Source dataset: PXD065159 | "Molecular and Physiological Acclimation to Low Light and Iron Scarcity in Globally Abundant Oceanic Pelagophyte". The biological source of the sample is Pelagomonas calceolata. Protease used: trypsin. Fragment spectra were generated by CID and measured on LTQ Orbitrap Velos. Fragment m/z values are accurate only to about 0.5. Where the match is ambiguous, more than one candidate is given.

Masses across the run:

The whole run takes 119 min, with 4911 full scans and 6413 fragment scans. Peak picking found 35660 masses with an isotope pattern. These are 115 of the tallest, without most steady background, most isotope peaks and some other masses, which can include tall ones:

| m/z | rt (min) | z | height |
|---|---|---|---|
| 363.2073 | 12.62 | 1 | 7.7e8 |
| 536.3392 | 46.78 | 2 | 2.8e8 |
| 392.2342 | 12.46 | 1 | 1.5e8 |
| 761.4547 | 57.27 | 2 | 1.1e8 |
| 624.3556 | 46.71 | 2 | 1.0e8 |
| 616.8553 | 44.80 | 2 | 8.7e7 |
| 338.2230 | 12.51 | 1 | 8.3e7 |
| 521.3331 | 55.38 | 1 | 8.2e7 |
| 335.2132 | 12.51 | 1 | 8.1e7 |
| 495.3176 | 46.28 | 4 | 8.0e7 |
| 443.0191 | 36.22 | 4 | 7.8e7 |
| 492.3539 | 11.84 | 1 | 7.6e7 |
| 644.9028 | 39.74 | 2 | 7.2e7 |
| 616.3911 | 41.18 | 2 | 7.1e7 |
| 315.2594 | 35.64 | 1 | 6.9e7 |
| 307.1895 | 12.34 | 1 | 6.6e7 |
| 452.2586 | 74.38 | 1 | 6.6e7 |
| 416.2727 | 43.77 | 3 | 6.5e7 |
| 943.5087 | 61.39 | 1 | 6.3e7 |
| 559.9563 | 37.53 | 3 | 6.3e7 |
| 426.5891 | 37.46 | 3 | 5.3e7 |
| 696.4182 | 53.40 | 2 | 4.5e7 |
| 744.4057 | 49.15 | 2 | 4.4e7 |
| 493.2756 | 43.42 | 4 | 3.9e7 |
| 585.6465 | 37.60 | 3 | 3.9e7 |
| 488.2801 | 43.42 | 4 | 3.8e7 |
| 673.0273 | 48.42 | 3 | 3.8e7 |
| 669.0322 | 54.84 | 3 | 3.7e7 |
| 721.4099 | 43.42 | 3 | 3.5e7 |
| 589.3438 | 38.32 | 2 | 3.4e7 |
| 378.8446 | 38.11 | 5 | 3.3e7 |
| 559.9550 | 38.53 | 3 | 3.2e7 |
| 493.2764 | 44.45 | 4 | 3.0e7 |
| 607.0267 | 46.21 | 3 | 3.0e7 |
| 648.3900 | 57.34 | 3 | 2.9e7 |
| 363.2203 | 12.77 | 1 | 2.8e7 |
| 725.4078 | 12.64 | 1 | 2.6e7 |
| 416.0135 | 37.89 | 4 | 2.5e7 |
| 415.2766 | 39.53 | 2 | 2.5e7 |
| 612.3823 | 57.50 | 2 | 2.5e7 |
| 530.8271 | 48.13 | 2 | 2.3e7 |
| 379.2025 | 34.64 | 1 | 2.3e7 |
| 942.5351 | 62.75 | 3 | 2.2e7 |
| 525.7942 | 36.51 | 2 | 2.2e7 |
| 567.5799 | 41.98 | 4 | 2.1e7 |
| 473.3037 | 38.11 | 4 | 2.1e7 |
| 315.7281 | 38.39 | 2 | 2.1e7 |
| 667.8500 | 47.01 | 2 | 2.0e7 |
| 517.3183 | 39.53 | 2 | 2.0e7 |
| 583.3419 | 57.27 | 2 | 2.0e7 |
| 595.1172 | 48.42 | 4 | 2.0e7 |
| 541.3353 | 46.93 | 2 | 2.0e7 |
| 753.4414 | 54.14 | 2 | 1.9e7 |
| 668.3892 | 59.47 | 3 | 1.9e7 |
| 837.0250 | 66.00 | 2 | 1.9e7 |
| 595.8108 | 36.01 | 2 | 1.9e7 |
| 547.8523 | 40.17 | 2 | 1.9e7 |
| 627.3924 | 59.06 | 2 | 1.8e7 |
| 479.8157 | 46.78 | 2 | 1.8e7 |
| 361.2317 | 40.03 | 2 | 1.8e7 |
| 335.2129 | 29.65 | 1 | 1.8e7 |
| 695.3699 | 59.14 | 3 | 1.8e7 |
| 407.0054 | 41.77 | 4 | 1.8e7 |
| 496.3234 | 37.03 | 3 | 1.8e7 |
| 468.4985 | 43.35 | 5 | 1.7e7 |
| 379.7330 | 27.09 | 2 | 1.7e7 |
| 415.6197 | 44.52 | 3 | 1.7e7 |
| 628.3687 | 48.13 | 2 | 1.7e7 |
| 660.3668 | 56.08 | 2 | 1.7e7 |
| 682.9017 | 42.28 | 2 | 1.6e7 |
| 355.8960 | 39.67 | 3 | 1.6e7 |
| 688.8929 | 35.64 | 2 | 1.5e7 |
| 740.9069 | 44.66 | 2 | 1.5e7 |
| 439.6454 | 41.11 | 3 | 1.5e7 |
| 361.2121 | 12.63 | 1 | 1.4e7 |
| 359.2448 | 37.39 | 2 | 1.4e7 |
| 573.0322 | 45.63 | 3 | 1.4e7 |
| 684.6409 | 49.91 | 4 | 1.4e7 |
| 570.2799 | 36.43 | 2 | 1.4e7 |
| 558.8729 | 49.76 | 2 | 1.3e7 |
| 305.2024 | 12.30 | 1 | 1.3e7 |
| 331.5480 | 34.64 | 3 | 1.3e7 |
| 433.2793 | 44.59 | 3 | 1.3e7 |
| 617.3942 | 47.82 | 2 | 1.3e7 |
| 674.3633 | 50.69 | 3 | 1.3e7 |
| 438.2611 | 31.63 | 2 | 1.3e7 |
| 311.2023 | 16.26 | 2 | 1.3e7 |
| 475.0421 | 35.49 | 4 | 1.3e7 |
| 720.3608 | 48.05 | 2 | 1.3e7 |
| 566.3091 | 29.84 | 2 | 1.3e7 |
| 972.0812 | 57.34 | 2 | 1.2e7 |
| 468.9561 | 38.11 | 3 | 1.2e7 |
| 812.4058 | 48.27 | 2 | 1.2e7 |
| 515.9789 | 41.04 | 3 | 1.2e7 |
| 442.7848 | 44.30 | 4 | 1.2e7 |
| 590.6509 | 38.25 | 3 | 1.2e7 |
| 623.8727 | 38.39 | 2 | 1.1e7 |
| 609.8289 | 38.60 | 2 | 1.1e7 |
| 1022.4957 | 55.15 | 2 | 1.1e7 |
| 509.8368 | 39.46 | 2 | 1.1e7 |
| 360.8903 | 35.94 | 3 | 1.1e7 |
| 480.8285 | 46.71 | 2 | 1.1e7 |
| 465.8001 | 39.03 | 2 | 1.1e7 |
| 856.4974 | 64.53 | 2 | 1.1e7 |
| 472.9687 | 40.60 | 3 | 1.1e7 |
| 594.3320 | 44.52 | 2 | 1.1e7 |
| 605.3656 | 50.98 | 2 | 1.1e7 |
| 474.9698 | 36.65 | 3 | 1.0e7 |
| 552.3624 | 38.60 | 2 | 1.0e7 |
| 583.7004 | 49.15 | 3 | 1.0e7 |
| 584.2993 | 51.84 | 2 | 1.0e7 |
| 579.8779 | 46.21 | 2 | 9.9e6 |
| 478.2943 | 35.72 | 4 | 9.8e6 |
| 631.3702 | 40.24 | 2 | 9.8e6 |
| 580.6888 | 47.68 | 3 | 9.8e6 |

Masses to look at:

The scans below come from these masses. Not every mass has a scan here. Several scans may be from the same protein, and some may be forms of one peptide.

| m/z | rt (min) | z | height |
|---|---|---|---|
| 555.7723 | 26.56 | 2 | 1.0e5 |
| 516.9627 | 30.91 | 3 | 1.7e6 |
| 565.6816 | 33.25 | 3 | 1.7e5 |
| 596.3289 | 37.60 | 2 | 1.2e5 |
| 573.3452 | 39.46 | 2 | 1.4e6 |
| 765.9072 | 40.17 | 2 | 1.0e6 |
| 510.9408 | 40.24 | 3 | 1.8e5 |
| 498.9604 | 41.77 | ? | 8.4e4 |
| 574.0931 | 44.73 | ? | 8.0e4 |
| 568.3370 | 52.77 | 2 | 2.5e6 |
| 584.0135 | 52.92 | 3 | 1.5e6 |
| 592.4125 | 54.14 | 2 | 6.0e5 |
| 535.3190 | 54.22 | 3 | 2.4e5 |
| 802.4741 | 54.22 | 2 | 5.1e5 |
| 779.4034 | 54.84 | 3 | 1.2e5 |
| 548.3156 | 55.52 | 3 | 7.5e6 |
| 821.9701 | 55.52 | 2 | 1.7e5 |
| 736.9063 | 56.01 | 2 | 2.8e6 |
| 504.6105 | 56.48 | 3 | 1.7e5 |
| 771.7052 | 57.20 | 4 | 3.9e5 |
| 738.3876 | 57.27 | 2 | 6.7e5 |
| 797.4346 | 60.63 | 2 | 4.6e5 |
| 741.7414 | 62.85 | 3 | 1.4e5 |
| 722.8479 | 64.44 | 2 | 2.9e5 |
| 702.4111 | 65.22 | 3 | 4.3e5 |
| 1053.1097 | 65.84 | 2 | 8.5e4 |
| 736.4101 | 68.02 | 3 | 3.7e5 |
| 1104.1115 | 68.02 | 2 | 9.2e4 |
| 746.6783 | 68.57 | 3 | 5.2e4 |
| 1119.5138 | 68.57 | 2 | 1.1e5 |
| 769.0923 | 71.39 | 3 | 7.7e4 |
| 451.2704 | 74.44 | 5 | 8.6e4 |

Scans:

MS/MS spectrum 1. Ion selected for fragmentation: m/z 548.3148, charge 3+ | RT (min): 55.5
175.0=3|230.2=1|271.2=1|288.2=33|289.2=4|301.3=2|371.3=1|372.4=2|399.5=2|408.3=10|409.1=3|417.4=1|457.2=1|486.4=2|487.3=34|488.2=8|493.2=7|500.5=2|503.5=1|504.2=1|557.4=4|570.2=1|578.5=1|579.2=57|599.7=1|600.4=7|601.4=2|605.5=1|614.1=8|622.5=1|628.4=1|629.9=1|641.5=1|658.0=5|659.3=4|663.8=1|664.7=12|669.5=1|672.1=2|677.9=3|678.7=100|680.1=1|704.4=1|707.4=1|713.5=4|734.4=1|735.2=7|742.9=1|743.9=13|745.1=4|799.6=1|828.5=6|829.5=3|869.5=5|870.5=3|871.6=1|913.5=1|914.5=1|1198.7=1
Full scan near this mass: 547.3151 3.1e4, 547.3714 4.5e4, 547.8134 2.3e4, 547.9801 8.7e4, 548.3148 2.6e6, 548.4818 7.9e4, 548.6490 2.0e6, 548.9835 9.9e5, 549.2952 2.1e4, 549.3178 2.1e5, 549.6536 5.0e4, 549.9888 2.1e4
Identified fragments: y1 175.0; y2 288.2; y5 659.3; y6^2+ 408.3; y9^2+ 579.2; b3 487.3; b4 600.4; b5 713.5; b6 828.5; b7^2+ 493.2; b8^2+ 557.4; b9^2+ 614.1; b10^2+ 678.7; b11^2+ 735.2; b3 isotope 488.2; b4 isotope 601.4; b6 isotope 829.5
Putative peptide: [TMT6plex]-AADILDREIEIR
Certainty: high
Next best: none
Source protein: Clp R domain-containing protein (PCAL00307_LOCUS1198, A0A7S3ZK17)

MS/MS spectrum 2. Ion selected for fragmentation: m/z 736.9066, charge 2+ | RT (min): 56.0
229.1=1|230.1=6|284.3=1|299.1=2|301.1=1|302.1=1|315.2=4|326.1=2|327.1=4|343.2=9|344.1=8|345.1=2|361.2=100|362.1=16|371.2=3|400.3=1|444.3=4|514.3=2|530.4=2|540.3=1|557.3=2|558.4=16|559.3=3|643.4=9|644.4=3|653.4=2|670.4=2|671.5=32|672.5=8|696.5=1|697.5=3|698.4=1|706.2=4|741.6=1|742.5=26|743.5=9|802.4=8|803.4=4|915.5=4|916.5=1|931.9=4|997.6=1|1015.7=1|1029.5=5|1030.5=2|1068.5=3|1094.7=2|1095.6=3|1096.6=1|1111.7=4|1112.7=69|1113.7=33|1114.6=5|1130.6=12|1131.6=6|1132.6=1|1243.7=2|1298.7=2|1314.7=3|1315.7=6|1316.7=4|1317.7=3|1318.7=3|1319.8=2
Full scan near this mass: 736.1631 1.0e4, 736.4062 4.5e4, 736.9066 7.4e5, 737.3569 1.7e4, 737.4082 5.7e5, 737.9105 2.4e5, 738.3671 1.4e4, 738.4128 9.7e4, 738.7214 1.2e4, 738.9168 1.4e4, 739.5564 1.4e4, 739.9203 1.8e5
Identified fragments: y2 361.2; y7 802.4; y8 915.5; y9 1029.5; y10 1130.6; b1 343.2; b2 444.3; b3 558.4; b4 671.5; b5 742.5; b8 997.6; b9 1112.7; b10 1298.7; b9-18 1094.7; b9-17 1095.6; a1 315.2; a4 643.4; y2 isotope 362.1; b4 isotope 672.5; b5 isotope 743.5; y7 isotope 803.4; y8 isotope 916.5; y9 isotope 1030.5; b9-17 isotope 1096.6; b9 isotope 1113.7; y10 isotope 1131.6
Putative peptide: [TMT6plex]-ITNLAPGTDWR
Certainty: high
Next best: none
Source protein: Cytosine-specific methyltransferase (PECAL_2P15280, A0A8J2SK52)

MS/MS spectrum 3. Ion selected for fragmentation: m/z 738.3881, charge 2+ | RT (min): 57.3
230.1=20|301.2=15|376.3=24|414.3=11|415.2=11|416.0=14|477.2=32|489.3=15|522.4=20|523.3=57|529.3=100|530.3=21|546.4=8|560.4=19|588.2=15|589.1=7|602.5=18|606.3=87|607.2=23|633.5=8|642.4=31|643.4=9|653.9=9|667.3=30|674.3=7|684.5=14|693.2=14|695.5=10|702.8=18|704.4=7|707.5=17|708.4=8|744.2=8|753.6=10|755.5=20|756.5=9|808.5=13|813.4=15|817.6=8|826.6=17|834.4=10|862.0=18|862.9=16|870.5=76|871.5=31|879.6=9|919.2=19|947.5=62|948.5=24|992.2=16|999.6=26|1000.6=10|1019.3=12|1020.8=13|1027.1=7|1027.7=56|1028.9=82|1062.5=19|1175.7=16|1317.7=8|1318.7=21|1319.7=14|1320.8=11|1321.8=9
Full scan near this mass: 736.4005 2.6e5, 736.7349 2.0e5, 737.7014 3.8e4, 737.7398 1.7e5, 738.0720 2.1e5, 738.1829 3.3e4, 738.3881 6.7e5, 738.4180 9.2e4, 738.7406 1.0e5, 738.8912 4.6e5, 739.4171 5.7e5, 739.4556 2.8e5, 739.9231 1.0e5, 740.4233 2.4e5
Identified fragments: y4 477.2; y5 606.3; y7 834.4; y8 947.5; y9 1062.5; y10 1175.7; b1 301.2; b2 414.3; b3 529.3; b4 642.4; b5 755.5; b6 870.5; b7 999.6; y6-17 704.4; y5-18 or y10^2+ 588.2; b3 isotope 530.3; y5 isotope 607.2; b4 isotope 643.4; b5 isotope 756.5; b6 isotope 871.5; y8 isotope 948.5; b7 isotope 1000.6
Putative peptide: [TMT6plex]-AIDLIDEAC[Carbamidomethyl]AR
Certainty: fairly high
Next best: none
Source protein: Clp R domain-containing protein (PCAL00307_LOCUS1198, A0A7S3ZK17)

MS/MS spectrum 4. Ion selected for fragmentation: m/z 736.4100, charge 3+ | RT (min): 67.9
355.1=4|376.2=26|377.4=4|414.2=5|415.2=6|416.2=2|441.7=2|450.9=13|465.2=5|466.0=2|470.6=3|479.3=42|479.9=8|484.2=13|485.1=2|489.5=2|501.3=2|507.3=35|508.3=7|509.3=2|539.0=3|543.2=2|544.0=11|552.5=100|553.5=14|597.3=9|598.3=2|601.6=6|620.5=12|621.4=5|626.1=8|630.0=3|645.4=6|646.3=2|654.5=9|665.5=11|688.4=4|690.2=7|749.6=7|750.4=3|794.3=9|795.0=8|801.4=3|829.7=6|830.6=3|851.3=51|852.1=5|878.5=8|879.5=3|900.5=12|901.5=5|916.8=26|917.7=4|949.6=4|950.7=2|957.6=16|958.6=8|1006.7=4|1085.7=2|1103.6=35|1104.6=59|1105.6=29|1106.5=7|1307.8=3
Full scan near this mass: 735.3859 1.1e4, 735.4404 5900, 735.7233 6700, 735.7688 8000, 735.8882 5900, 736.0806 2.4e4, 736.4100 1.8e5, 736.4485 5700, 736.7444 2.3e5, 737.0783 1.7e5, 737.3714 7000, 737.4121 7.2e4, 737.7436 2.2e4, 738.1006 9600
Identified fragments: y1 376.2; y2 507.3; y3 620.5; y4 749.6; y5 878.5; y6 949.6; y8 1103.6; y9^2+ 626.1; y10 1307.8; y10^2+ 654.5; b2 414.2; b3 501.3; b5 645.4; b8 900.5; b8^2+ 450.9; b9 957.6; b9^2+ 479.3; b10 1104.6; b12^2+ 630.0; b13^2+ 665.5; b15^2+ 794.3; b16^2+ 851.3; b17^2+ 916.8; b10-18^2+ 544.0; a6 688.4; y8^2+ or b10^2+ 552.5; y1 isotope 377.4; y2 isotope 508.3; y3 isotope 621.4; b5 isotope 646.3; y4 isotope 750.4; y5 isotope 879.5; b8 isotope 901.5; y6 isotope 950.7; b9 isotope 958.6; b10 isotope 1105.6
Putative peptide: [TMT6plex]-AISSGALAGFPGAEELMK[TMT6plex]
Certainty: high
Next best: none
Source protein: ABC transporter domain-containing protein (PECAL_6P13960, A0A8J2X444)

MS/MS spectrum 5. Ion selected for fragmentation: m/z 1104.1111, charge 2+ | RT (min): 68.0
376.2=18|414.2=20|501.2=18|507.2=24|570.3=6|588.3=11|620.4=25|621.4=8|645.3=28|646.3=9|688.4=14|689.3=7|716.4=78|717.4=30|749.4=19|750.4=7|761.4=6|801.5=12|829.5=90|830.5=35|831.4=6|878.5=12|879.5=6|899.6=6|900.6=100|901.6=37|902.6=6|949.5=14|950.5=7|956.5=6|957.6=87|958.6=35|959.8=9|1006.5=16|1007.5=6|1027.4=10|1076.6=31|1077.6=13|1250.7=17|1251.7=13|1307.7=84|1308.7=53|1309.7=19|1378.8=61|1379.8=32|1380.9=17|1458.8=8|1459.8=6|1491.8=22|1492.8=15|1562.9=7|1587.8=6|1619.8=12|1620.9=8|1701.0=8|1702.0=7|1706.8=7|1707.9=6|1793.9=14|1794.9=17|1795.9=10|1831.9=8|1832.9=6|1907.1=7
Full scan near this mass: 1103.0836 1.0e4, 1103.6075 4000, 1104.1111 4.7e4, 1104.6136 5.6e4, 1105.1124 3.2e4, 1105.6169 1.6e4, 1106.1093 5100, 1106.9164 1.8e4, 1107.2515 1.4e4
The same neutral mass as scan 4, at another charge and at about the same time. Recurring here: scan 4's b9, y1, y2, y3, y4, y5, y6 and y10.
Identified fragments: y1 376.2; y2 507.2; y3 620.4; y4 749.4; y5 878.5; y6 949.5; y7 1006.5; y9 1250.7; y10 1307.7; y11 1378.8; y12 1491.8; y13 1562.9; y14 1619.8; y15 1706.8; y16 1793.9; y17 1907.1; b2 414.2; b3 501.2; b4 588.3; b5 645.3; b6 716.4; b7 829.5; b8 900.6; b9 957.6; b14 1458.8; b15 1587.8; b16 1701.0; b17 1831.9; b4-18 570.3; a6 688.4; a7 801.5; a10 1076.6; y3 isotope 621.4; b5 isotope 646.3; b6 isotope 717.4; y4 isotope 750.4; b7 isotope 830.5; y5 isotope 879.5; b8 isotope 901.6; y6 isotope 950.5; b9 isotope 958.6; y7 isotope 1007.5; y9 isotope 1251.7; y10 isotope 1308.7; y11 isotope 1379.8; b14 isotope 1459.8; y12 isotope 1492.8; y14 isotope 1620.9; b16 isotope 1702.0; y15 isotope 1707.9; y16 isotope 1794.9; b17 isotope 1832.9
Putative peptide: [TMT6plex]-AISSGALAGFPGAEELMK[TMT6plex]
Certainty: high
Next best: none
Source protein: ABC transporter domain-containing protein (PECAL_6P13960, A0A8J2X444)

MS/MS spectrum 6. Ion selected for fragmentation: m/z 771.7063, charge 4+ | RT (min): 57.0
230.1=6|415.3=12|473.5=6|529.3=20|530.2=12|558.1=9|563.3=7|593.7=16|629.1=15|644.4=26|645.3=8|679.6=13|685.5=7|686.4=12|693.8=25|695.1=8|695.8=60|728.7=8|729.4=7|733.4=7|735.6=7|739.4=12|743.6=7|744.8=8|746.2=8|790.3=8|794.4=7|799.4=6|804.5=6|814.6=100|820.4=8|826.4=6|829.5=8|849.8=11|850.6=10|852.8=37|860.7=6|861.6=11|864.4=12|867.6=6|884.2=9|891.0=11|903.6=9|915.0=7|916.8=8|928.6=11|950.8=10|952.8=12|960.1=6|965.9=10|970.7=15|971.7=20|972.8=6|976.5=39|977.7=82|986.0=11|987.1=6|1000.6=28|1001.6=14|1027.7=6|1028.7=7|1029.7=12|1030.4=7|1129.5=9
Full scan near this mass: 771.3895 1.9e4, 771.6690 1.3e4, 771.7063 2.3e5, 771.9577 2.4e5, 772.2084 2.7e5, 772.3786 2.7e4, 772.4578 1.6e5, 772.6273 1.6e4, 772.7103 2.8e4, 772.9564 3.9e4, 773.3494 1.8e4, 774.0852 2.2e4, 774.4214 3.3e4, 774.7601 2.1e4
Identified fragments: y7 790.3; y8 903.6; y9 1000.6; y10^2+ 679.6; y17^2+ 986.0; y20^3+ 852.8; y21^3+ 891.0; b3 529.3; b4 644.4; b6^2+ 558.1; b7^2+ 593.7; b8^2+ 629.1; b9^2+ 693.8; b13^2+ 864.4; b14^3+ 695.8; y17-18^2+ 976.5; y13^2+ or b12^2+ 814.6; b4 isotope 645.3
Putative peptide: [TMT6plex]-AIDDK[TMT6plex]IAAEAGNVK[TMT6plex]PLTTTAIQR
Certainty: high
Next best: none
Source protein: ABC transporter domain-containing protein (PECAL_6P13960, A0A8J2X444)

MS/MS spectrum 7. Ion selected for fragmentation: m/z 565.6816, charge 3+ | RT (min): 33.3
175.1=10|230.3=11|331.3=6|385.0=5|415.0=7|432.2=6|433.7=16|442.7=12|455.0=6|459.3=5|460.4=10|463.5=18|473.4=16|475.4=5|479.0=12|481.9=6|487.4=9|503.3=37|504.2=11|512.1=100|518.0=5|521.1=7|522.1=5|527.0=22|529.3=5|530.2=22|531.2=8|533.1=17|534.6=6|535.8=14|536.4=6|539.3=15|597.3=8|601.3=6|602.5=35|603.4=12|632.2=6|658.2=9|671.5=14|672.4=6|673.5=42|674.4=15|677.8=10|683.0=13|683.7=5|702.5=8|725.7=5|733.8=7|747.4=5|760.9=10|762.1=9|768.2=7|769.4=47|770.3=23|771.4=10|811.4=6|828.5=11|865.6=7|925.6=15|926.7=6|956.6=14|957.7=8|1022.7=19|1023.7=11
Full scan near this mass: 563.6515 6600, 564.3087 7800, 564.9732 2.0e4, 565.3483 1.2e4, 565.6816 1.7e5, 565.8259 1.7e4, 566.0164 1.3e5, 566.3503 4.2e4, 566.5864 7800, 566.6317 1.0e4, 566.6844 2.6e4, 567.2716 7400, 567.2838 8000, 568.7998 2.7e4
Identified fragments: y1 175.1; y5 828.5; y5^2+ 415.0; y6 925.6; y6^2+ 463.5; y7 1022.7; y7^2+ 512.1; y11^2+ 683.0; b1 331.3; b2 432.2; b3 503.3; b4 602.5; b5 673.5; b10^2+ 725.7; b11^2+ 760.9; y5-17 811.4; a3 475.4; b3 isotope 504.2; b4 isotope 603.4; b5 isotope 674.4; y6 isotope 926.7; y7 isotope 1023.7
Putative peptide: [TMT6plex]-TTAVAPPPK[TMT6plex]QAR
Certainty: high
Next best: none
Source protein: Uncharacterized protein (PECAL_3P07860, A0A8J2SFD1)

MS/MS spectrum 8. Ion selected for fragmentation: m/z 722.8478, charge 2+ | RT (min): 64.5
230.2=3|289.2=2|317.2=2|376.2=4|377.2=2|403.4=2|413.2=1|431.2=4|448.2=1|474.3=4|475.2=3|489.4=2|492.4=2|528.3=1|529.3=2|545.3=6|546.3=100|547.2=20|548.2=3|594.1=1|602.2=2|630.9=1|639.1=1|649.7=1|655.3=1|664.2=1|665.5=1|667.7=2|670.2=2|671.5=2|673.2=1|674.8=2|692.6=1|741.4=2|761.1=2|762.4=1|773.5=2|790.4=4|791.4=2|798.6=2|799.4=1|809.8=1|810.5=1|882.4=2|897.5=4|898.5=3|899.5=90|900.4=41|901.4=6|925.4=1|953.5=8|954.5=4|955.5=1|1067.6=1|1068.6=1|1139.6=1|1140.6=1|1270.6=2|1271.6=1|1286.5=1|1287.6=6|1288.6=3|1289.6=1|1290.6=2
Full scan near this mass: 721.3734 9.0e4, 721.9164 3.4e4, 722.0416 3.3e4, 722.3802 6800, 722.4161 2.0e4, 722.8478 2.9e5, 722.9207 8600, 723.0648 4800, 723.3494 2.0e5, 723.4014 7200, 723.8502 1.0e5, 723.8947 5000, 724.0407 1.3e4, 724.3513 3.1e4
Identified fragments: y6 899.5; b1 317.2; b2 431.2; b3 546.3; b5 790.4; b6 953.5; b8 1270.6; y3-18 474.3; b3-17 529.3; b3 isotope 547.2; b5 isotope 791.4; y6 isotope 900.4; b6 isotope 954.5; b8 isotope 1271.6
Putative peptide: [TMT6plex]-SNDPFYWMR
Certainty: high
Next best: none
Source protein: Translocon Sec61/SecY plug domain-containing protein (PCAL00307_LOCUS1769, A0A6S8R4C2)

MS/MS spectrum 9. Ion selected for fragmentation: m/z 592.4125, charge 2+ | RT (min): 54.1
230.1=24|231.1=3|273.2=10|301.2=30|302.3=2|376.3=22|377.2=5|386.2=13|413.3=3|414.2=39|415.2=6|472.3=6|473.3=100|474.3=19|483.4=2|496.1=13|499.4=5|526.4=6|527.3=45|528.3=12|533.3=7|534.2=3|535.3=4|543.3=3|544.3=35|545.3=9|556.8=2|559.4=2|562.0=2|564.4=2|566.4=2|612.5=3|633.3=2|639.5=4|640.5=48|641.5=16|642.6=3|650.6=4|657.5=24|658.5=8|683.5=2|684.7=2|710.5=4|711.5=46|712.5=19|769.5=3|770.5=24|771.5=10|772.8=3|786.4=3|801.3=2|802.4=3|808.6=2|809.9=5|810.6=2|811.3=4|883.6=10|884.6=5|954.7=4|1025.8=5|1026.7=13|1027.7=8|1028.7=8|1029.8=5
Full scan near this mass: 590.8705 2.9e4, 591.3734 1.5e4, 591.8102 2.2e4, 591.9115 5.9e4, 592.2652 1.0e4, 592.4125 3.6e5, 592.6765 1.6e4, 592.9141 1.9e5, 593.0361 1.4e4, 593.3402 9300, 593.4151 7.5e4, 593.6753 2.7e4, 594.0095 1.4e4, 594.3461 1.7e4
Identified fragments: y1 376.3; y2 473.3; y3 544.3; y4 657.5; y5 770.5; y6 883.6; b1 301.2; b2 414.2; b3 527.3; b4 640.5; b5 711.5; b6 808.6; y3-18 526.4; a1 273.2; a2 386.2; a3 499.4; a4 612.5; a5 683.5; y1 isotope 377.2; b2 isotope 415.2; y2 isotope 474.3; b3 isotope 528.3; y3 isotope 545.3; b4 isotope 641.5; y4 isotope 658.5; b5 isotope 712.5; y5 isotope 771.5; y6 isotope 884.6
Putative peptide: [TMT6plex]-AILLAPK[TMT6plex]
Certainty: high
Next best: none
Source protein: Uncharacterized protein (PECAL_4P15760, A0A8J2SKX6)

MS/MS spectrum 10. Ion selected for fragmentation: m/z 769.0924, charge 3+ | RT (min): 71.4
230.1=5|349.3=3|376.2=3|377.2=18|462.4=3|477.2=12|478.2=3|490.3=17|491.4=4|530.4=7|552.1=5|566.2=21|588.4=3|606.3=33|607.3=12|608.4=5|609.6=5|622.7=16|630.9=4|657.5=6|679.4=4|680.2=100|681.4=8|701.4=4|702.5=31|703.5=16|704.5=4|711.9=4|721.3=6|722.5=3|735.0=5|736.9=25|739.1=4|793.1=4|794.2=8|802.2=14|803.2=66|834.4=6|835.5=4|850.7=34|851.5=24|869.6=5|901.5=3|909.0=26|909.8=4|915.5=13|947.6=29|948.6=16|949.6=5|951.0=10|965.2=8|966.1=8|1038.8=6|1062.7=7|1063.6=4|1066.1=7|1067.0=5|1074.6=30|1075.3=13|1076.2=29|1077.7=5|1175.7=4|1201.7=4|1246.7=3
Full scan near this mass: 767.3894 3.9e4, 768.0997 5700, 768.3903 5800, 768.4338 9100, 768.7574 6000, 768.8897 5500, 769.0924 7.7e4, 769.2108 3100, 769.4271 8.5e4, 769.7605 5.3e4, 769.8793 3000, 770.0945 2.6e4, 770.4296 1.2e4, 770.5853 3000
Against scan 3, the neutral mass is about 829.49 Da heavier. Recurring here: that scan's y4, y5, y7, y8, y9 and y10.
Identified fragments: y4 477.2; y5 606.3; y6 721.3; y7 834.4; y8 947.6; y9 1062.7; y10 1175.7; y11 1246.7; y12^2+ 802.2; y14^2+ 909.0; y15^2+ 965.2; b1 377.2; b2 490.3; b4 702.5; b5^2+ 530.4; b6^2+ 566.2; b7^2+ 622.7; b8^2+ 680.2; b9^2+ 736.9; b10^2+ 793.1; b11^2+ 850.7; b13^2+ 951.0; b15^2+ 1066.1; a1 349.3; a2 462.4; y4 isotope 478.2; b2 isotope 491.4; y5 isotope 607.3; b4 isotope 703.5; y6 isotope 722.5; y8 isotope 948.6; y9 isotope 1063.6
Putative peptide: [TMT6plex]-FLPDK[TMT6plex]AIDLIDEAC[Carbamidomethyl]AR
Certainty: high
Next best: none
Source protein: Clp R domain-containing protein (PCAL00307_LOCUS1198, A0A7S3ZK17)

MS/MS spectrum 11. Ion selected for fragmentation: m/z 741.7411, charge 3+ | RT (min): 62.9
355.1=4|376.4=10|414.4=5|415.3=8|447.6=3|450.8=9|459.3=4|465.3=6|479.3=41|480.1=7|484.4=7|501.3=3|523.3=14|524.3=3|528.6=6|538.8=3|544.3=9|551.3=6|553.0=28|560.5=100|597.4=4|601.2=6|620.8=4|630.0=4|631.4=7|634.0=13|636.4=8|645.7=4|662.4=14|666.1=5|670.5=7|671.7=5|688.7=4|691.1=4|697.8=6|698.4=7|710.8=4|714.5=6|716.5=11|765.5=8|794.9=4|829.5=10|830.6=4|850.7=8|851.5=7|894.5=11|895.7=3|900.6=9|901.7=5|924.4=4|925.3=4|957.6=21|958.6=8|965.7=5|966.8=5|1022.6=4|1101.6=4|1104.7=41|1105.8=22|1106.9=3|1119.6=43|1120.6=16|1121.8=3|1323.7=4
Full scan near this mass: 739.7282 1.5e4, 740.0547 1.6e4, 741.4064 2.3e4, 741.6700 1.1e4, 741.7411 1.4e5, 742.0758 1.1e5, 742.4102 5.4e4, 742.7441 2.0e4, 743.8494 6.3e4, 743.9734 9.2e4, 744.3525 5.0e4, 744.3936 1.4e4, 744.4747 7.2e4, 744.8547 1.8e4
Against scan 4, the neutral mass is about 15.99 Da heavier. Shared peaks include scan 4's b3, b8, b8^2+, b9, b9^2+, b10, b12^2+ and y1. Moved by the same mass: that scan's y2 to 523.3, y3 to 636.4, y4 to 765.5, y5 to 894.5, y6 to 965.7.
Identified fragments: y1 376.4; y2 523.3; y3 636.4; y4 765.5; y5 894.5; y6 965.7; y7 1022.6; y8 1119.6; y8^2+ 560.5; y9^2+ 634.0; y10 1323.7; y10^2+ 662.4; y11^2+ 697.8; b2 414.4; b3 501.3; b6 716.5; b7 829.5; b7^2+ 415.3; b8 900.6; b8^2+ 450.8; b9 957.6; b9^2+ 479.3; b10 1104.7; b10^2+ 553.0; b12^2+ 630.0; y8-18 1101.6; y2 isotope 524.3; b7 isotope 830.6; y5 isotope 895.7; b8 isotope 901.7; b9 isotope 958.6; b10 isotope 1105.8; y8 isotope 1120.6
Putative peptide: [TMT6plex]-AISSGALAGFPGAEELM[Oxidation]K[TMT6plex]
Certainty: high
Next best: none
Source protein: ABC transporter domain-containing protein (PECAL_6P13960, A0A8J2X444)

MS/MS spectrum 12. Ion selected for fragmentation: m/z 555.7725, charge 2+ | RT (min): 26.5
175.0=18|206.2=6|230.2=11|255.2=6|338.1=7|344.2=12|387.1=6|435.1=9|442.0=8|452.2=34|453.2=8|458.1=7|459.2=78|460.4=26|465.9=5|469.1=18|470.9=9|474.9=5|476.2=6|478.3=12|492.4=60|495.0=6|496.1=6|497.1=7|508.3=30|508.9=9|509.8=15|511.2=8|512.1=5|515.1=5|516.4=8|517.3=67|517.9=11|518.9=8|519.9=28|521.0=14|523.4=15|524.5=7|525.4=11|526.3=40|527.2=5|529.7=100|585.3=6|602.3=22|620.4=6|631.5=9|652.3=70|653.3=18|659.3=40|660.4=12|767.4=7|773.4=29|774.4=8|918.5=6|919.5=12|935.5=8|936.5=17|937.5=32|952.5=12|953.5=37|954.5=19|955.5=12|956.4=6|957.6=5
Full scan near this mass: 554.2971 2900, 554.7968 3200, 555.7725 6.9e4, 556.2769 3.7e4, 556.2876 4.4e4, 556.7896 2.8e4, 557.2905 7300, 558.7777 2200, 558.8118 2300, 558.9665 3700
Identified fragments: y1 175.0; y2 338.1; y3 452.2; y5 652.3; y6 767.4; b1 344.2; b2 459.2; b4 659.3; b5 773.4; b6 936.5; y3-17 435.1; b6-18 918.5; b6-17 919.5; y3 isotope 453.2; b2 isotope 460.4; y5 isotope 653.3; b4 isotope 660.4; b5 isotope 774.4
Putative peptide: [TMT6plex]-NDAENYR
Certainty: medium
Next best: none
Source protein: Anoctamin transmembrane domain-containing protein (PECAL_1P15940, A0A8J2S5F9), if the peptide is right

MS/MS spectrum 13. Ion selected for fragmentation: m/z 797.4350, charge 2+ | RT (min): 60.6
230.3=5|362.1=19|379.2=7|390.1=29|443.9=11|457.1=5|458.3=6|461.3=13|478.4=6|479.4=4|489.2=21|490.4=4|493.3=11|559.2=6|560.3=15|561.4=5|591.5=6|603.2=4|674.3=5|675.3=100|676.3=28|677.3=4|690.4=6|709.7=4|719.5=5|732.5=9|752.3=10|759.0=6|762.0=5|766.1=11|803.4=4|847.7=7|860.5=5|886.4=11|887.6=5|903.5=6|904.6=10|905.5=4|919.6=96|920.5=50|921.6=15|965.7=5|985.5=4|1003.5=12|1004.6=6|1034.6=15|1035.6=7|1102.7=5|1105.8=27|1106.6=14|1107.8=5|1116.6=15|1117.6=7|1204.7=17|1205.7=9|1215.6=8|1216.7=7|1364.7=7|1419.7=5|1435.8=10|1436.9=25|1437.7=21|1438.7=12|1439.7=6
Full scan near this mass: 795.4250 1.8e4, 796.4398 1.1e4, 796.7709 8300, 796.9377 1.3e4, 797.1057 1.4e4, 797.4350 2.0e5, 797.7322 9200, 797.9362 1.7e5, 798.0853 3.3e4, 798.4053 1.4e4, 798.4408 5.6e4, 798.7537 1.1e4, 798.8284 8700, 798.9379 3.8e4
Identified fragments: y3 379.2; y4 478.4; y5 591.5; y6 690.4; y9 919.6; y10 1034.6; y11 1105.8; y12 1204.7; b1 390.1; b2 489.2; b3 560.3; b4 675.3; b5 732.5; b6 803.4; b8 1003.5; b9 1116.6; b10 1215.6; b12 1419.7; b7-18 886.4; b8-18 985.5; a1 or y3-17 362.1; a2 or y4-17 461.3; b2 isotope 490.4; b3 isotope 561.4; b4 isotope 676.3; b7-18 isotope 887.6; y9 isotope 920.5; b8 isotope 1004.6; y10 isotope 1035.6; y11 isotope 1106.6; b9 isotope 1117.6; y12 isotope 1205.7; b10 isotope 1216.7
Putative peptide: [TMT6plex]-C[Carbamidomethyl]VADGATVLVFGR
Certainty: high
Next best: none
Source protein: Uncharacterized protein (PECAL_6P06010, A0A8J2T1X6)

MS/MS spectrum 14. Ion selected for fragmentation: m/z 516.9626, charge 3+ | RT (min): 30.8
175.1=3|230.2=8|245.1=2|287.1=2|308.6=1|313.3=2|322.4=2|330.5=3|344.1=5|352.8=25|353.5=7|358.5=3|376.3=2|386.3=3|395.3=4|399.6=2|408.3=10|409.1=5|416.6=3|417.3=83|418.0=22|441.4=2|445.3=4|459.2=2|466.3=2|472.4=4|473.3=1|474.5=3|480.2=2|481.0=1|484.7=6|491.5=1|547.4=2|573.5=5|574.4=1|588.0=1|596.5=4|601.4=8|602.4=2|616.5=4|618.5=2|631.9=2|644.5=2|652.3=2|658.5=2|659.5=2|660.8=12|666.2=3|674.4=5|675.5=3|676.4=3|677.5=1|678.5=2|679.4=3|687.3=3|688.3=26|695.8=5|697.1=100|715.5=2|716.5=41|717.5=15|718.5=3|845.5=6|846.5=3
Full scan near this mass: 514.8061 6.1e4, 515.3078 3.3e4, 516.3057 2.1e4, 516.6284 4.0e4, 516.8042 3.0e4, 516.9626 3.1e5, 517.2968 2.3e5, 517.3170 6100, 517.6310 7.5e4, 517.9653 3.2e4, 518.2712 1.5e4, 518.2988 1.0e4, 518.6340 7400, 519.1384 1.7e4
Identified fragments: y1 175.1; y4^2+ 352.8; y9^2+ 596.5; y10^2+ 631.9; b3 445.3; b5 601.4; b6 716.5; b7 845.5; b10^2+ 688.3; y3-17 616.5; y5-18^2+ 408.3; a3 or y5^2+ 417.3; b5 isotope 602.4; b6 isotope 717.5; b7 isotope 846.5
Putative peptide: [TMT6plex]-GASGVDEATK[TMT6plex]R
Certainty: high
Next best: none
Source protein: Uncharacterized protein (PECAL_4P15760, A0A8J2SKX6)

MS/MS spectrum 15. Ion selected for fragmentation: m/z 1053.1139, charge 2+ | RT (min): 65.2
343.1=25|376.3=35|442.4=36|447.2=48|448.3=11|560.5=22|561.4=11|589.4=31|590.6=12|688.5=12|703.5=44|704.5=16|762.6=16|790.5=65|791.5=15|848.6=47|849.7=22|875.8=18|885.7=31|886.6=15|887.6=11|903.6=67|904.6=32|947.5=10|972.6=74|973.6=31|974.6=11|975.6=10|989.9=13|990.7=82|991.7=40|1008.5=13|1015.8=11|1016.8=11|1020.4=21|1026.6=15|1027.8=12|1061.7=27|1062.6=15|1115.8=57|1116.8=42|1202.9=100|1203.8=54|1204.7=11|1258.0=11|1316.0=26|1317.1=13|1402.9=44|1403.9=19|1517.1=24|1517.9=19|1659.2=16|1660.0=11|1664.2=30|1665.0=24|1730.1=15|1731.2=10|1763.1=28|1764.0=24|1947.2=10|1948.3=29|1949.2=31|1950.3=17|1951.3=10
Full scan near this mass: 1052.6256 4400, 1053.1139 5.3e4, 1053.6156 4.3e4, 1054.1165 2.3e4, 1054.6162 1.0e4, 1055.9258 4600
Identified fragments: y1 376.3; y2 447.2; y3 560.5; y4 688.5; y5 848.6; y6 947.5; y8 1115.8; y9 1202.9; y10 1316.0; y11 1402.9; y12 1517.1; y13 1664.2; y14 1763.1; b2 442.4; b3 589.4; b4 703.5; b5 790.5; b6 903.6; b7 990.7; b8 1061.7; b10 1258.0; b14 1730.1; b6-18 885.7; b7-18 972.6; a5 762.6; y2 isotope 448.3; b4 isotope 704.5; b5 isotope 791.5; y5 isotope 849.7; b6 isotope 904.6; b7-18 isotope 973.6; b7 isotope 991.7; b8 isotope 1062.6; y8 isotope 1116.8; y9 isotope 1203.8; y10 isotope 1317.1; y11 isotope 1403.9; y12 isotope 1517.9; y13 isotope 1665.0; b14 isotope 1731.2; y14 isotope 1764.0
Putative peptide: [TMT6plex]-IVFNSLSAPVC[Carbamidomethyl]QIAK[TMT6plex]
Certainty: high
Next best: none
Source protein: Uncharacterized protein (PCAL00307_LOCUS4176, A0A7S3ZNC5)

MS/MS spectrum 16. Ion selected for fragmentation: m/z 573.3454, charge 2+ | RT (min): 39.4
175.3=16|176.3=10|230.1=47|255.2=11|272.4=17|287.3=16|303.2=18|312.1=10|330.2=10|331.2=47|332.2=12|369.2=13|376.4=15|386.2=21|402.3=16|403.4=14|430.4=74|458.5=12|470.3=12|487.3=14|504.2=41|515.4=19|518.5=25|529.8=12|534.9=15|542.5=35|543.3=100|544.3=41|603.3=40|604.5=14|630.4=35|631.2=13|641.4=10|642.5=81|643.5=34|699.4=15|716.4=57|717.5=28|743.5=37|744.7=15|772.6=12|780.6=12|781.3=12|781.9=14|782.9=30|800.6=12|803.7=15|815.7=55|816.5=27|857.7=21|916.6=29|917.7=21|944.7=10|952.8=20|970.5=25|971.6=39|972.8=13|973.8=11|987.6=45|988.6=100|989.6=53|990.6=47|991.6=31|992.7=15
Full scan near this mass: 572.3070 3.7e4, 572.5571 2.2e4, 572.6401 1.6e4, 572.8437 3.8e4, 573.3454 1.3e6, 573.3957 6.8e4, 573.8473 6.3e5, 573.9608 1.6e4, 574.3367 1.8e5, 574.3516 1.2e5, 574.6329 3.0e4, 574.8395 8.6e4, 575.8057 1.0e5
Identified fragments: y1 175.3; y5 504.2; y6 603.3; y7 716.4; b1 331.2; b2 430.4; b3 543.3; b4 642.5; b5 743.5; b6 800.6; b8 971.6; y4-17 386.2; y7-17 699.4; a1 303.2; a2 402.3; a3 515.4; a6 772.6; b3 isotope 544.3; b4 isotope 643.5; y7 isotope 717.5; b5 isotope 744.7; b8 isotope 972.8
Putative peptide: [TMT6plex]-TVLVTGGNR
Certainty: high
Next best: none
Source protein: Uncharacterized protein (PECAL_6P06010, A0A8J2T1X6)

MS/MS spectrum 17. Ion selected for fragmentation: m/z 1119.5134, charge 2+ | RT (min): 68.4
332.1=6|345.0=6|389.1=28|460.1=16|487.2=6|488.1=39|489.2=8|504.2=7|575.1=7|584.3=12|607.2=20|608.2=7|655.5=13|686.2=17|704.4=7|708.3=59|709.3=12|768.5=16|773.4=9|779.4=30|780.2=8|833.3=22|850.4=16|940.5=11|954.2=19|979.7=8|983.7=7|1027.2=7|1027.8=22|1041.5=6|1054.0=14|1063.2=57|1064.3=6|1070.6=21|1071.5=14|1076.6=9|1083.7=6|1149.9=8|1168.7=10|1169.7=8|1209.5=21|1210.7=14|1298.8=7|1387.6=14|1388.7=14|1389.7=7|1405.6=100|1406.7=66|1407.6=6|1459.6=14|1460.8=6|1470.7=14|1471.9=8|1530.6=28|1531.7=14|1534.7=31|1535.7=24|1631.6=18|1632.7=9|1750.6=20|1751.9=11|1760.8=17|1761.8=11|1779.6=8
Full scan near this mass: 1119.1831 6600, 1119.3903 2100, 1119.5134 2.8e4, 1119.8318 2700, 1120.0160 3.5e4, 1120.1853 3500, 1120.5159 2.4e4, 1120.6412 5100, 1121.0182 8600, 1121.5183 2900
Identified fragments: y3 345.0; y4 460.1; y5 607.2; y6 708.3; y7 779.4; y8 850.4; y11 1209.5; y13 1405.6; y14 1534.7; y16 1750.6; y20^2+ 1063.2; b3 332.1; b4 389.1; b5 488.1; b6 575.1; b7 704.4; b8 833.3; b14 1459.6; b15 1530.6; b16 1631.6; y13-18 1387.6; y20-18^2+ 1054.0; b7-18 686.2; b17-18 1760.8; b5 isotope 489.2; y5 isotope 608.2; y6 isotope 709.3; y7 isotope 780.2; y11 isotope 1210.7; y13 isotope 1406.7; b14 isotope 1460.8; b15 isotope 1531.7; y14 isotope 1535.7; b16 isotope 1632.7; b17-18 isotope 1761.8
Putative peptide: [Acetyl]-AAFGVSEEPVDDEAATFDAVR
Certainty: high
Next best: none
Source protein: Uncharacterized protein (PECAL_1P28370, A0A8J2S9U5)

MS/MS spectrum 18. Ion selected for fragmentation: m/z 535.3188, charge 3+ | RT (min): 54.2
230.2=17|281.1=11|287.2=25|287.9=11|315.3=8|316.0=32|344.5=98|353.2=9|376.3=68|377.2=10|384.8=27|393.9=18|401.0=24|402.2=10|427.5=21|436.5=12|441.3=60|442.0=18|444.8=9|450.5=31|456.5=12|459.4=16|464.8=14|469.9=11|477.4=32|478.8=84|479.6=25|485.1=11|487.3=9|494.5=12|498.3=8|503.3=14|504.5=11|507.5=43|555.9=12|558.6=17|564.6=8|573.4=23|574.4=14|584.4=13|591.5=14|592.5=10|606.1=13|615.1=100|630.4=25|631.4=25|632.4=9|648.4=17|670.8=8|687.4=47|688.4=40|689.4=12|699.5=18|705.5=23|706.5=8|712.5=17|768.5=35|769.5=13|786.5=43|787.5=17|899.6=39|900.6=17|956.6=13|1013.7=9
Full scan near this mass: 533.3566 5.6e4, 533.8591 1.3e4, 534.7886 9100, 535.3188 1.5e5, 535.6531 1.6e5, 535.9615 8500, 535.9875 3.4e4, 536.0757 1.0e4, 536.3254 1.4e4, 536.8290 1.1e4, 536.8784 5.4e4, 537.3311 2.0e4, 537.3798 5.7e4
Identified fragments: y1 376.3; y2 477.4; y3 591.5; y4 648.4; y5 705.5; y5^2+ 353.2; b2 456.5; b3 584.4; b4 699.5; b5 786.5; b5^2+ 393.9; b6 899.6; b6^2+ 450.5; b7 956.6; b7^2+ 478.8; b8 1013.7; b8^2+ 507.5; b9^2+ 564.6; b10^2+ 615.1; y2-18 459.4; y3-18 573.4; y4-18 630.4; b5-18 768.5; b5-18^2+ 384.8; b6-18^2+ 441.3; b7-18^2+ 469.9; b8-18^2+ 498.3; a1 315.3; y1 isotope 377.2; y5 isotope 706.5; b5-18 isotope 769.5; b5 isotope 787.5; b6 isotope 900.6
Putative peptide: [TMT6plex]-LLQDSLGGNTK[TMT6plex]
Certainty: high
Next best: none
Source protein: Kinesin-like protein (PECAL_3P18540, A0A8J2WZ48)

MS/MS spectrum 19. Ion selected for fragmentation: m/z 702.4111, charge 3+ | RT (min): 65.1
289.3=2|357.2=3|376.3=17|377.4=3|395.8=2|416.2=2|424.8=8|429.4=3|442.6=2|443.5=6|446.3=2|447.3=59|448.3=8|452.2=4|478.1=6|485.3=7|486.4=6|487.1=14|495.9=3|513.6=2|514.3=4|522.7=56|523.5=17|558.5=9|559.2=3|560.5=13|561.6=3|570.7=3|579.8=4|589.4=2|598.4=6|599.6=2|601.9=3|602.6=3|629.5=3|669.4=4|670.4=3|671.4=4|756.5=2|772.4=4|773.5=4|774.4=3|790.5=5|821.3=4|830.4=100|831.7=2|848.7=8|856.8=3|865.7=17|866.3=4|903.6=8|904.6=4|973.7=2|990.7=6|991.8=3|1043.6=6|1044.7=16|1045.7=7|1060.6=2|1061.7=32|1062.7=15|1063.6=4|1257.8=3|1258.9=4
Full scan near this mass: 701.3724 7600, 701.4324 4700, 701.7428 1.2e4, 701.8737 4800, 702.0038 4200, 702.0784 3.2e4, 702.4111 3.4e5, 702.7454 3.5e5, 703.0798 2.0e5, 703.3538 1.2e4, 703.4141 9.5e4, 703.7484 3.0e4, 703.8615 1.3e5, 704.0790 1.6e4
Same neutral mass as scan 15, at another charge and at about the same time. The peaks in common include scan 15's b6, b7, b8, b10, y1, y2, y3 and y5.
Identified fragments: y1 376.3; y2 447.3; y3 560.5; y5 848.7; y5^2+ 424.8; y7 1044.7; y8^2+ 558.5; y9^2+ 601.9; b3 589.4; b5 790.5; b6 903.6; b7 990.7; b7^2+ 495.9; b8 1061.7; b10 1257.8; b10^2+ 629.5; b13^2+ 830.4; b14^2+ 865.7; y2-18 429.4; b7-18^2+ 487.1; b8-18 1043.6; y7^2+ or b8-18^2+ 522.7; y1 isotope 377.4; y2 isotope 448.3; b6 isotope 904.6; b7 isotope 991.8; y7 isotope 1045.7; b8 isotope 1062.7
Putative peptide: [TMT6plex]-IVFNSLSAPVC[Carbamidomethyl]QIAK[TMT6plex]
Certainty: high
Next best: none
Source protein: Uncharacterized protein (PCAL00307_LOCUS4176, A0A7S3ZNC5)

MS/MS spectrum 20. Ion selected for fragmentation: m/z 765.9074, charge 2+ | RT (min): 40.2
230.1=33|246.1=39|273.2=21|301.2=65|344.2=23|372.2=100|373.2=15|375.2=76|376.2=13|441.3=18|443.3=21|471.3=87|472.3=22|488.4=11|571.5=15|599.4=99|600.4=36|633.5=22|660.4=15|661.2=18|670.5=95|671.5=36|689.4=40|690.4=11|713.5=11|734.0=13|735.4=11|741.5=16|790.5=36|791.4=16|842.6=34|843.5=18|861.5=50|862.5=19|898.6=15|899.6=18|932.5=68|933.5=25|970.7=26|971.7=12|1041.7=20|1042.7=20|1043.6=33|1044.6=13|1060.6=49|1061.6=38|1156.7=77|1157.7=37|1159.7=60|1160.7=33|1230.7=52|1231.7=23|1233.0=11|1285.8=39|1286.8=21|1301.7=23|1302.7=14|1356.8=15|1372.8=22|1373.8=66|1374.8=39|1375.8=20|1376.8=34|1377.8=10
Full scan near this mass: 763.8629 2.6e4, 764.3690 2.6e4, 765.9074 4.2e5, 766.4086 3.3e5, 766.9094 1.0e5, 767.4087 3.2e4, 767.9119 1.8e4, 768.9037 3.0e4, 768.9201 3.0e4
Identified fragments: y2 246.1; y3 375.2; y7 689.4; y8 790.5; y9 861.5; y10 932.5; y11 1060.6; y12 1159.7; y13 1230.7; b1 301.2; b2 372.2; b3 471.3; b4 599.4; b5 670.5; b6 741.5; b7 842.6; b8 899.6; b9 970.7; b10 1041.7; b11 1156.7; b12 1285.8; b13 1356.8; a1 273.2; a2 344.2; a3 443.3; a4 571.5; a6 713.5; b2 isotope 373.2; y3 isotope 376.2; b4 isotope 600.4; b5 isotope 671.5; y7 isotope 690.4; y8 isotope 791.4; y9 isotope 862.5; y10 isotope 933.5; b9 isotope 971.7; y11 isotope 1061.6; b11 isotope 1157.7; y12 isotope 1160.7; y13 isotope 1231.7; b12 isotope 1286.8
Putative peptide: [TMT6plex]-AAVQAATGAADEAR
Certainty: high
Next best: none
Source protein: Uncharacterized protein (PECAL_4P15760, A0A8J2SKX6)

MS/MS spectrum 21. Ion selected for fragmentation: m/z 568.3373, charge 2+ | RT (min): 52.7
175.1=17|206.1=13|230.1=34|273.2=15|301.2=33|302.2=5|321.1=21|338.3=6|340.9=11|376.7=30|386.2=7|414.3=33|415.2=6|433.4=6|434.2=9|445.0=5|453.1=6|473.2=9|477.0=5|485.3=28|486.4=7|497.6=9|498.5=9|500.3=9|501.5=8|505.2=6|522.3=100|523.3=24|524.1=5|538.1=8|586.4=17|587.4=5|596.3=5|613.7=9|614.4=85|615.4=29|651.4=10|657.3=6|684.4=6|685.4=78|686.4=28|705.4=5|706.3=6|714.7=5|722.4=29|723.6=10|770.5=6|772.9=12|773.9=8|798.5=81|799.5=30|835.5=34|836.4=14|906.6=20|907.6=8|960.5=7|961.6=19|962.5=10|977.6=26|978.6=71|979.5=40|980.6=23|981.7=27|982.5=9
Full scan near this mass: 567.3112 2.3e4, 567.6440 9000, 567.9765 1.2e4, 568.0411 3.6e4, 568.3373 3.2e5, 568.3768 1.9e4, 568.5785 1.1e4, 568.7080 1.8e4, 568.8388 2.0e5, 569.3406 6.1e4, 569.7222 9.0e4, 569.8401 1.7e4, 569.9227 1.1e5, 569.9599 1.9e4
Identified fragments: y1 175.1; y2 338.3; y4 522.3; y5 651.4; y6 722.4; y7 835.5; b1 301.2; b2 414.3; b3 485.3; b4 614.4; b5 685.4; b6 798.5; b7 961.6; y2-17 321.1; y3-17 434.2; y4-17 505.2; y6-17 705.4; b4-18 596.3; a1 273.2; a2 386.2; a4 586.4; a5 657.3; a6 770.5; b2 isotope 415.2; b3 isotope 486.4; y4 isotope 523.3; b4 isotope 615.4; b5 isotope 686.4; y6 isotope 723.6; b6 isotope 799.5; y7 isotope 836.4; b7 isotope 962.5
Putative peptide: [TMT6plex]-ALAEALYR
Certainty: high
Next best: none
Source protein: Translocon Sec61/SecY plug domain-containing protein (PCAL00307_LOCUS1769, A0A6S8R4C2)

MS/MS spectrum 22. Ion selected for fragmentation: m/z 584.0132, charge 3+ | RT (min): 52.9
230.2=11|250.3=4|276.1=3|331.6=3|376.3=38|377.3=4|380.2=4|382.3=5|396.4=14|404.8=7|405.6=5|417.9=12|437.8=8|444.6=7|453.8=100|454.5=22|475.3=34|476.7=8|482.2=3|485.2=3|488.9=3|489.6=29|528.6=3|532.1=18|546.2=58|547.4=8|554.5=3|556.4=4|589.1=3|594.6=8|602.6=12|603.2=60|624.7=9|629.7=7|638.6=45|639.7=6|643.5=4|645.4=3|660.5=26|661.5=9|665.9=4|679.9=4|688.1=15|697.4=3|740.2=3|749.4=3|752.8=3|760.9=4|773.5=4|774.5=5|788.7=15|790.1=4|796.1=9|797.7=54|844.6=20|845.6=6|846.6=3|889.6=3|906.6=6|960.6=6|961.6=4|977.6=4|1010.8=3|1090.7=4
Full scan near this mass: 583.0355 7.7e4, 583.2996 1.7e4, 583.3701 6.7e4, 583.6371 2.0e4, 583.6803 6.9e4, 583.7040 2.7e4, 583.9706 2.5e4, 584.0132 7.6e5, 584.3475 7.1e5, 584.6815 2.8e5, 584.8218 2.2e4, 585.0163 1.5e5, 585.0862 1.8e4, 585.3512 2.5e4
Identified fragments: y1 376.3; y2 475.3; y4 660.5; y5 773.5; y6 844.6; b2^2+ 250.3; b4^2+ 396.4; b5 906.6; b5^2+ 453.8; b6 977.6; b6^2+ 489.6; b7 1090.7; b8^2+ 603.2; b9^2+ 638.6; b10^2+ 688.1; b3-17 645.4; b4-17 774.5; b6-17 960.6; b7^2+ or y3 546.2; y1 isotope 377.3; y4 isotope 661.5; y6 isotope 845.6; b6-17 isotope 961.6
Putative peptide: [TMT6plex]-LRYEDALNAVK[TMT6plex]
Certainty: high
Next best: none
Source protein: Uncharacterized protein (PCAL00307_LOCUS4176, A0A7S3ZNC5)

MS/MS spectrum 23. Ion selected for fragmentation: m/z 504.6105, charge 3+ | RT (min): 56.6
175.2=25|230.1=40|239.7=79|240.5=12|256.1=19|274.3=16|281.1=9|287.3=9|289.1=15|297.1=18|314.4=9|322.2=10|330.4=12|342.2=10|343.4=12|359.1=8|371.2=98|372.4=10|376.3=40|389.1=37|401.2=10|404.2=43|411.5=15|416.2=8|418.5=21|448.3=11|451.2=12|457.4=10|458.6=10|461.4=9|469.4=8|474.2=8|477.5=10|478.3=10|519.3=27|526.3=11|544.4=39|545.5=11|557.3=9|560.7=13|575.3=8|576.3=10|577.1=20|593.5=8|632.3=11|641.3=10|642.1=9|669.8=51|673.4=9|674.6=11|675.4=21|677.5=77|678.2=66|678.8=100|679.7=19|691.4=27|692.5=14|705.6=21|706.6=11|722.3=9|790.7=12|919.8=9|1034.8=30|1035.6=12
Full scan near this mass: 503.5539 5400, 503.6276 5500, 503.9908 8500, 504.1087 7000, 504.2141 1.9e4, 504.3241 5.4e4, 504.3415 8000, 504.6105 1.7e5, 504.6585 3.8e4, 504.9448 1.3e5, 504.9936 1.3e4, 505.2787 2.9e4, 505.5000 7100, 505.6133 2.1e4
Identified fragments: y1 175.2; y3^2+ 239.7; y4 593.5; y5 722.3; y6^2+ 411.5; b1 343.4; b2 457.4; b3 544.4; b4 691.4; b5 790.7; b6 919.8; b7 1034.8; b9^2+ 669.8; y3-17 461.4; y4-18 575.3; b3-18 526.3; b4-18 673.4; y4-17 or y9-18^2+ 576.3; b3 isotope 545.5; b4 isotope 692.5; b7 isotope 1035.6
Putative peptide: [TMT6plex]-INSFVEDFRR
Certainty: high
Next best: none
Source protein: DUF5077 domain-containing protein (PCAL00307_LOCUS18770, A0A7S4A4H4)

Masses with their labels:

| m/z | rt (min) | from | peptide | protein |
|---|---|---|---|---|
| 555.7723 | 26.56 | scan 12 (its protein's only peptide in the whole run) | [TMT6plex]-NDAENYR (uncertain) | Anoctamin transmembrane domain-containing protein (A0A8J2S5F9), if the peptide is right (rests on one peptide) |
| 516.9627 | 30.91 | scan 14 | [TMT6plex]-GASGVDEATK[TMT6plex]R | Uncharacterized protein (A0A8J2SKX6) |
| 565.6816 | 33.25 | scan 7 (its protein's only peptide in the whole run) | [TMT6plex]-TTAVAPPPK[TMT6plex]QAR | Uncharacterized protein (A0A8J2SFD1) (rests on one peptide) |
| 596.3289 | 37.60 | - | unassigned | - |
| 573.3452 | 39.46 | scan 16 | [TMT6plex]-TVLVTGGNR | Uncharacterized protein (A0A8J2T1X6) |
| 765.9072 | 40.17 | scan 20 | [TMT6plex]-AAVQAATGAADEAR | Uncharacterized protein (A0A8J2SKX6) |
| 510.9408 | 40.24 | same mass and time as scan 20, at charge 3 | [TMT6plex]-AAVQAATGAADEAR | Uncharacterized protein (A0A8J2SKX6) |
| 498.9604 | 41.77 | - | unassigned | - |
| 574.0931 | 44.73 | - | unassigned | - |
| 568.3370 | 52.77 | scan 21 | [TMT6plex]-ALAEALYR | Translocon Sec61/SecY plug domain-containing protein (A0A6S8R4C2) |
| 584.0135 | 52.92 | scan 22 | [TMT6plex]-LRYEDALNAVK[TMT6plex] | Uncharacterized protein (A0A7S3ZNC5) |
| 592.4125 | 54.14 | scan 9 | [TMT6plex]-AILLAPK[TMT6plex] | Uncharacterized protein (A0A8J2SKX6) |
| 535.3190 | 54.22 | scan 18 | [TMT6plex]-LLQDSLGGNTK[TMT6plex] | Kinesin-like protein (A0A8J2WZ48) |
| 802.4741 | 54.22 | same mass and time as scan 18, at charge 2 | [TMT6plex]-LLQDSLGGNTK[TMT6plex] | Kinesin-like protein (A0A8J2WZ48) |
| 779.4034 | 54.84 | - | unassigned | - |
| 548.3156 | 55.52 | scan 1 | [TMT6plex]-AADILDREIEIR | Clp R domain-containing protein (A0A7S3ZK17) |
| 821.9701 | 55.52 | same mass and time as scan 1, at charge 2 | [TMT6plex]-AADILDREIEIR | Clp R domain-containing protein (A0A7S3ZK17) |
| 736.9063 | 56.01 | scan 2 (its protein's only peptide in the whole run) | [TMT6plex]-ITNLAPGTDWR | Cytosine-specific methyltransferase (A0A8J2SK52) (rests on one peptide) |
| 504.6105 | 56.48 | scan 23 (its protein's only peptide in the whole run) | [TMT6plex]-INSFVEDFRR | DUF5077 domain-containing protein (A0A7S4A4H4) (rests on one peptide) |
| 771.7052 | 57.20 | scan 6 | [TMT6plex]-AIDDK[TMT6plex]IAAEAGNVK[TMT6plex]PLTTTAIQR | ABC transporter domain-containing protein (A0A8J2X444) |
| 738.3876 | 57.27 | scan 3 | [TMT6plex]-AIDLIDEAC[Carbamidomethyl]AR | Clp R domain-containing protein (A0A7S3ZK17) |
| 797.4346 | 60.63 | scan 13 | [TMT6plex]-C[Carbamidomethyl]VADGATVLVFGR | Uncharacterized protein (A0A8J2T1X6) |
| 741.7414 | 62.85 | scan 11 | [TMT6plex]-AISSGALAGFPGAEELM[Oxidation]K[TMT6plex] | ABC transporter domain-containing protein (A0A8J2X444) |
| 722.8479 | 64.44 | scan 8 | [TMT6plex]-SNDPFYWMR | Translocon Sec61/SecY plug domain-containing protein (A0A6S8R4C2) |
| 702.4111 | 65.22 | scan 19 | [TMT6plex]-IVFNSLSAPVC[Carbamidomethyl]QIAK[TMT6plex] | Uncharacterized protein (A0A7S3ZNC5) |
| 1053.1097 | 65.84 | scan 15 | [TMT6plex]-IVFNSLSAPVC[Carbamidomethyl]QIAK[TMT6plex] | Uncharacterized protein (A0A7S3ZNC5) |
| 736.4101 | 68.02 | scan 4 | [TMT6plex]-AISSGALAGFPGAEELMK[TMT6plex] | ABC transporter domain-containing protein (A0A8J2X444) |
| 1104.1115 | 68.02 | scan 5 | [TMT6plex]-AISSGALAGFPGAEELMK[TMT6plex] | ABC transporter domain-containing protein (A0A8J2X444) |
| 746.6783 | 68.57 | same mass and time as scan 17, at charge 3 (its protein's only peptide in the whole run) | [Acetyl]-AAFGVSEEPVDDEAATFDAVR | Uncharacterized protein (A0A8J2S9U5) (rests on one peptide) |
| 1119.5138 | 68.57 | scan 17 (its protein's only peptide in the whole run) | [Acetyl]-AAFGVSEEPVDDEAATFDAVR | Uncharacterized protein (A0A8J2S9U5) (rests on one peptide) |
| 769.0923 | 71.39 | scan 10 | [TMT6plex]-FLPDK[TMT6plex]AIDLIDEAC[Carbamidomethyl]AR | Clp R domain-containing protein (A0A7S3ZK17) |
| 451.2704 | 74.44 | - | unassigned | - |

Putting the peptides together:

- Scans 1, 3 and 10: 3 peptides of Clp R domain-containing protein (PCAL00307_LOCUS1198, A0A7S3ZK17). These scans cover residues 388-403 and 441-452 of its 833 residues.
- Scans 4, 5, 6 and 11: 2 peptides of ABC transporter domain-containing protein (PECAL_6P13960, A0A8J2X444). These scans cover residues 157-174 and 599-621 of its 840 residues.
- Scans 8 and 21: 2 peptides of Translocon Sec61/SecY plug domain-containing protein (PCAL00307_LOCUS1769, A0A6S8R4C2). These scans cover residues 56-64 and 228-235 of its 470 residues.
- Scans 9, 14 and 20: 3 peptides of Uncharacterized protein (PECAL_4P15760, A0A8J2SKX6). These scans cover residues 33-39 and 129-153 of its 263 residues.
- Scans 13 and 16: 2 peptides of Uncharacterized protein (PECAL_6P06010, A0A8J2T1X6). These scans cover residues 54-62 and 72-84 of its 291 residues.
- Scans 15, 19 and 22: 2 peptides of Uncharacterized protein (PCAL00307_LOCUS4176, A0A7S3ZNC5). These scans cover residues 420-430 and 470-484 of its 577 residues.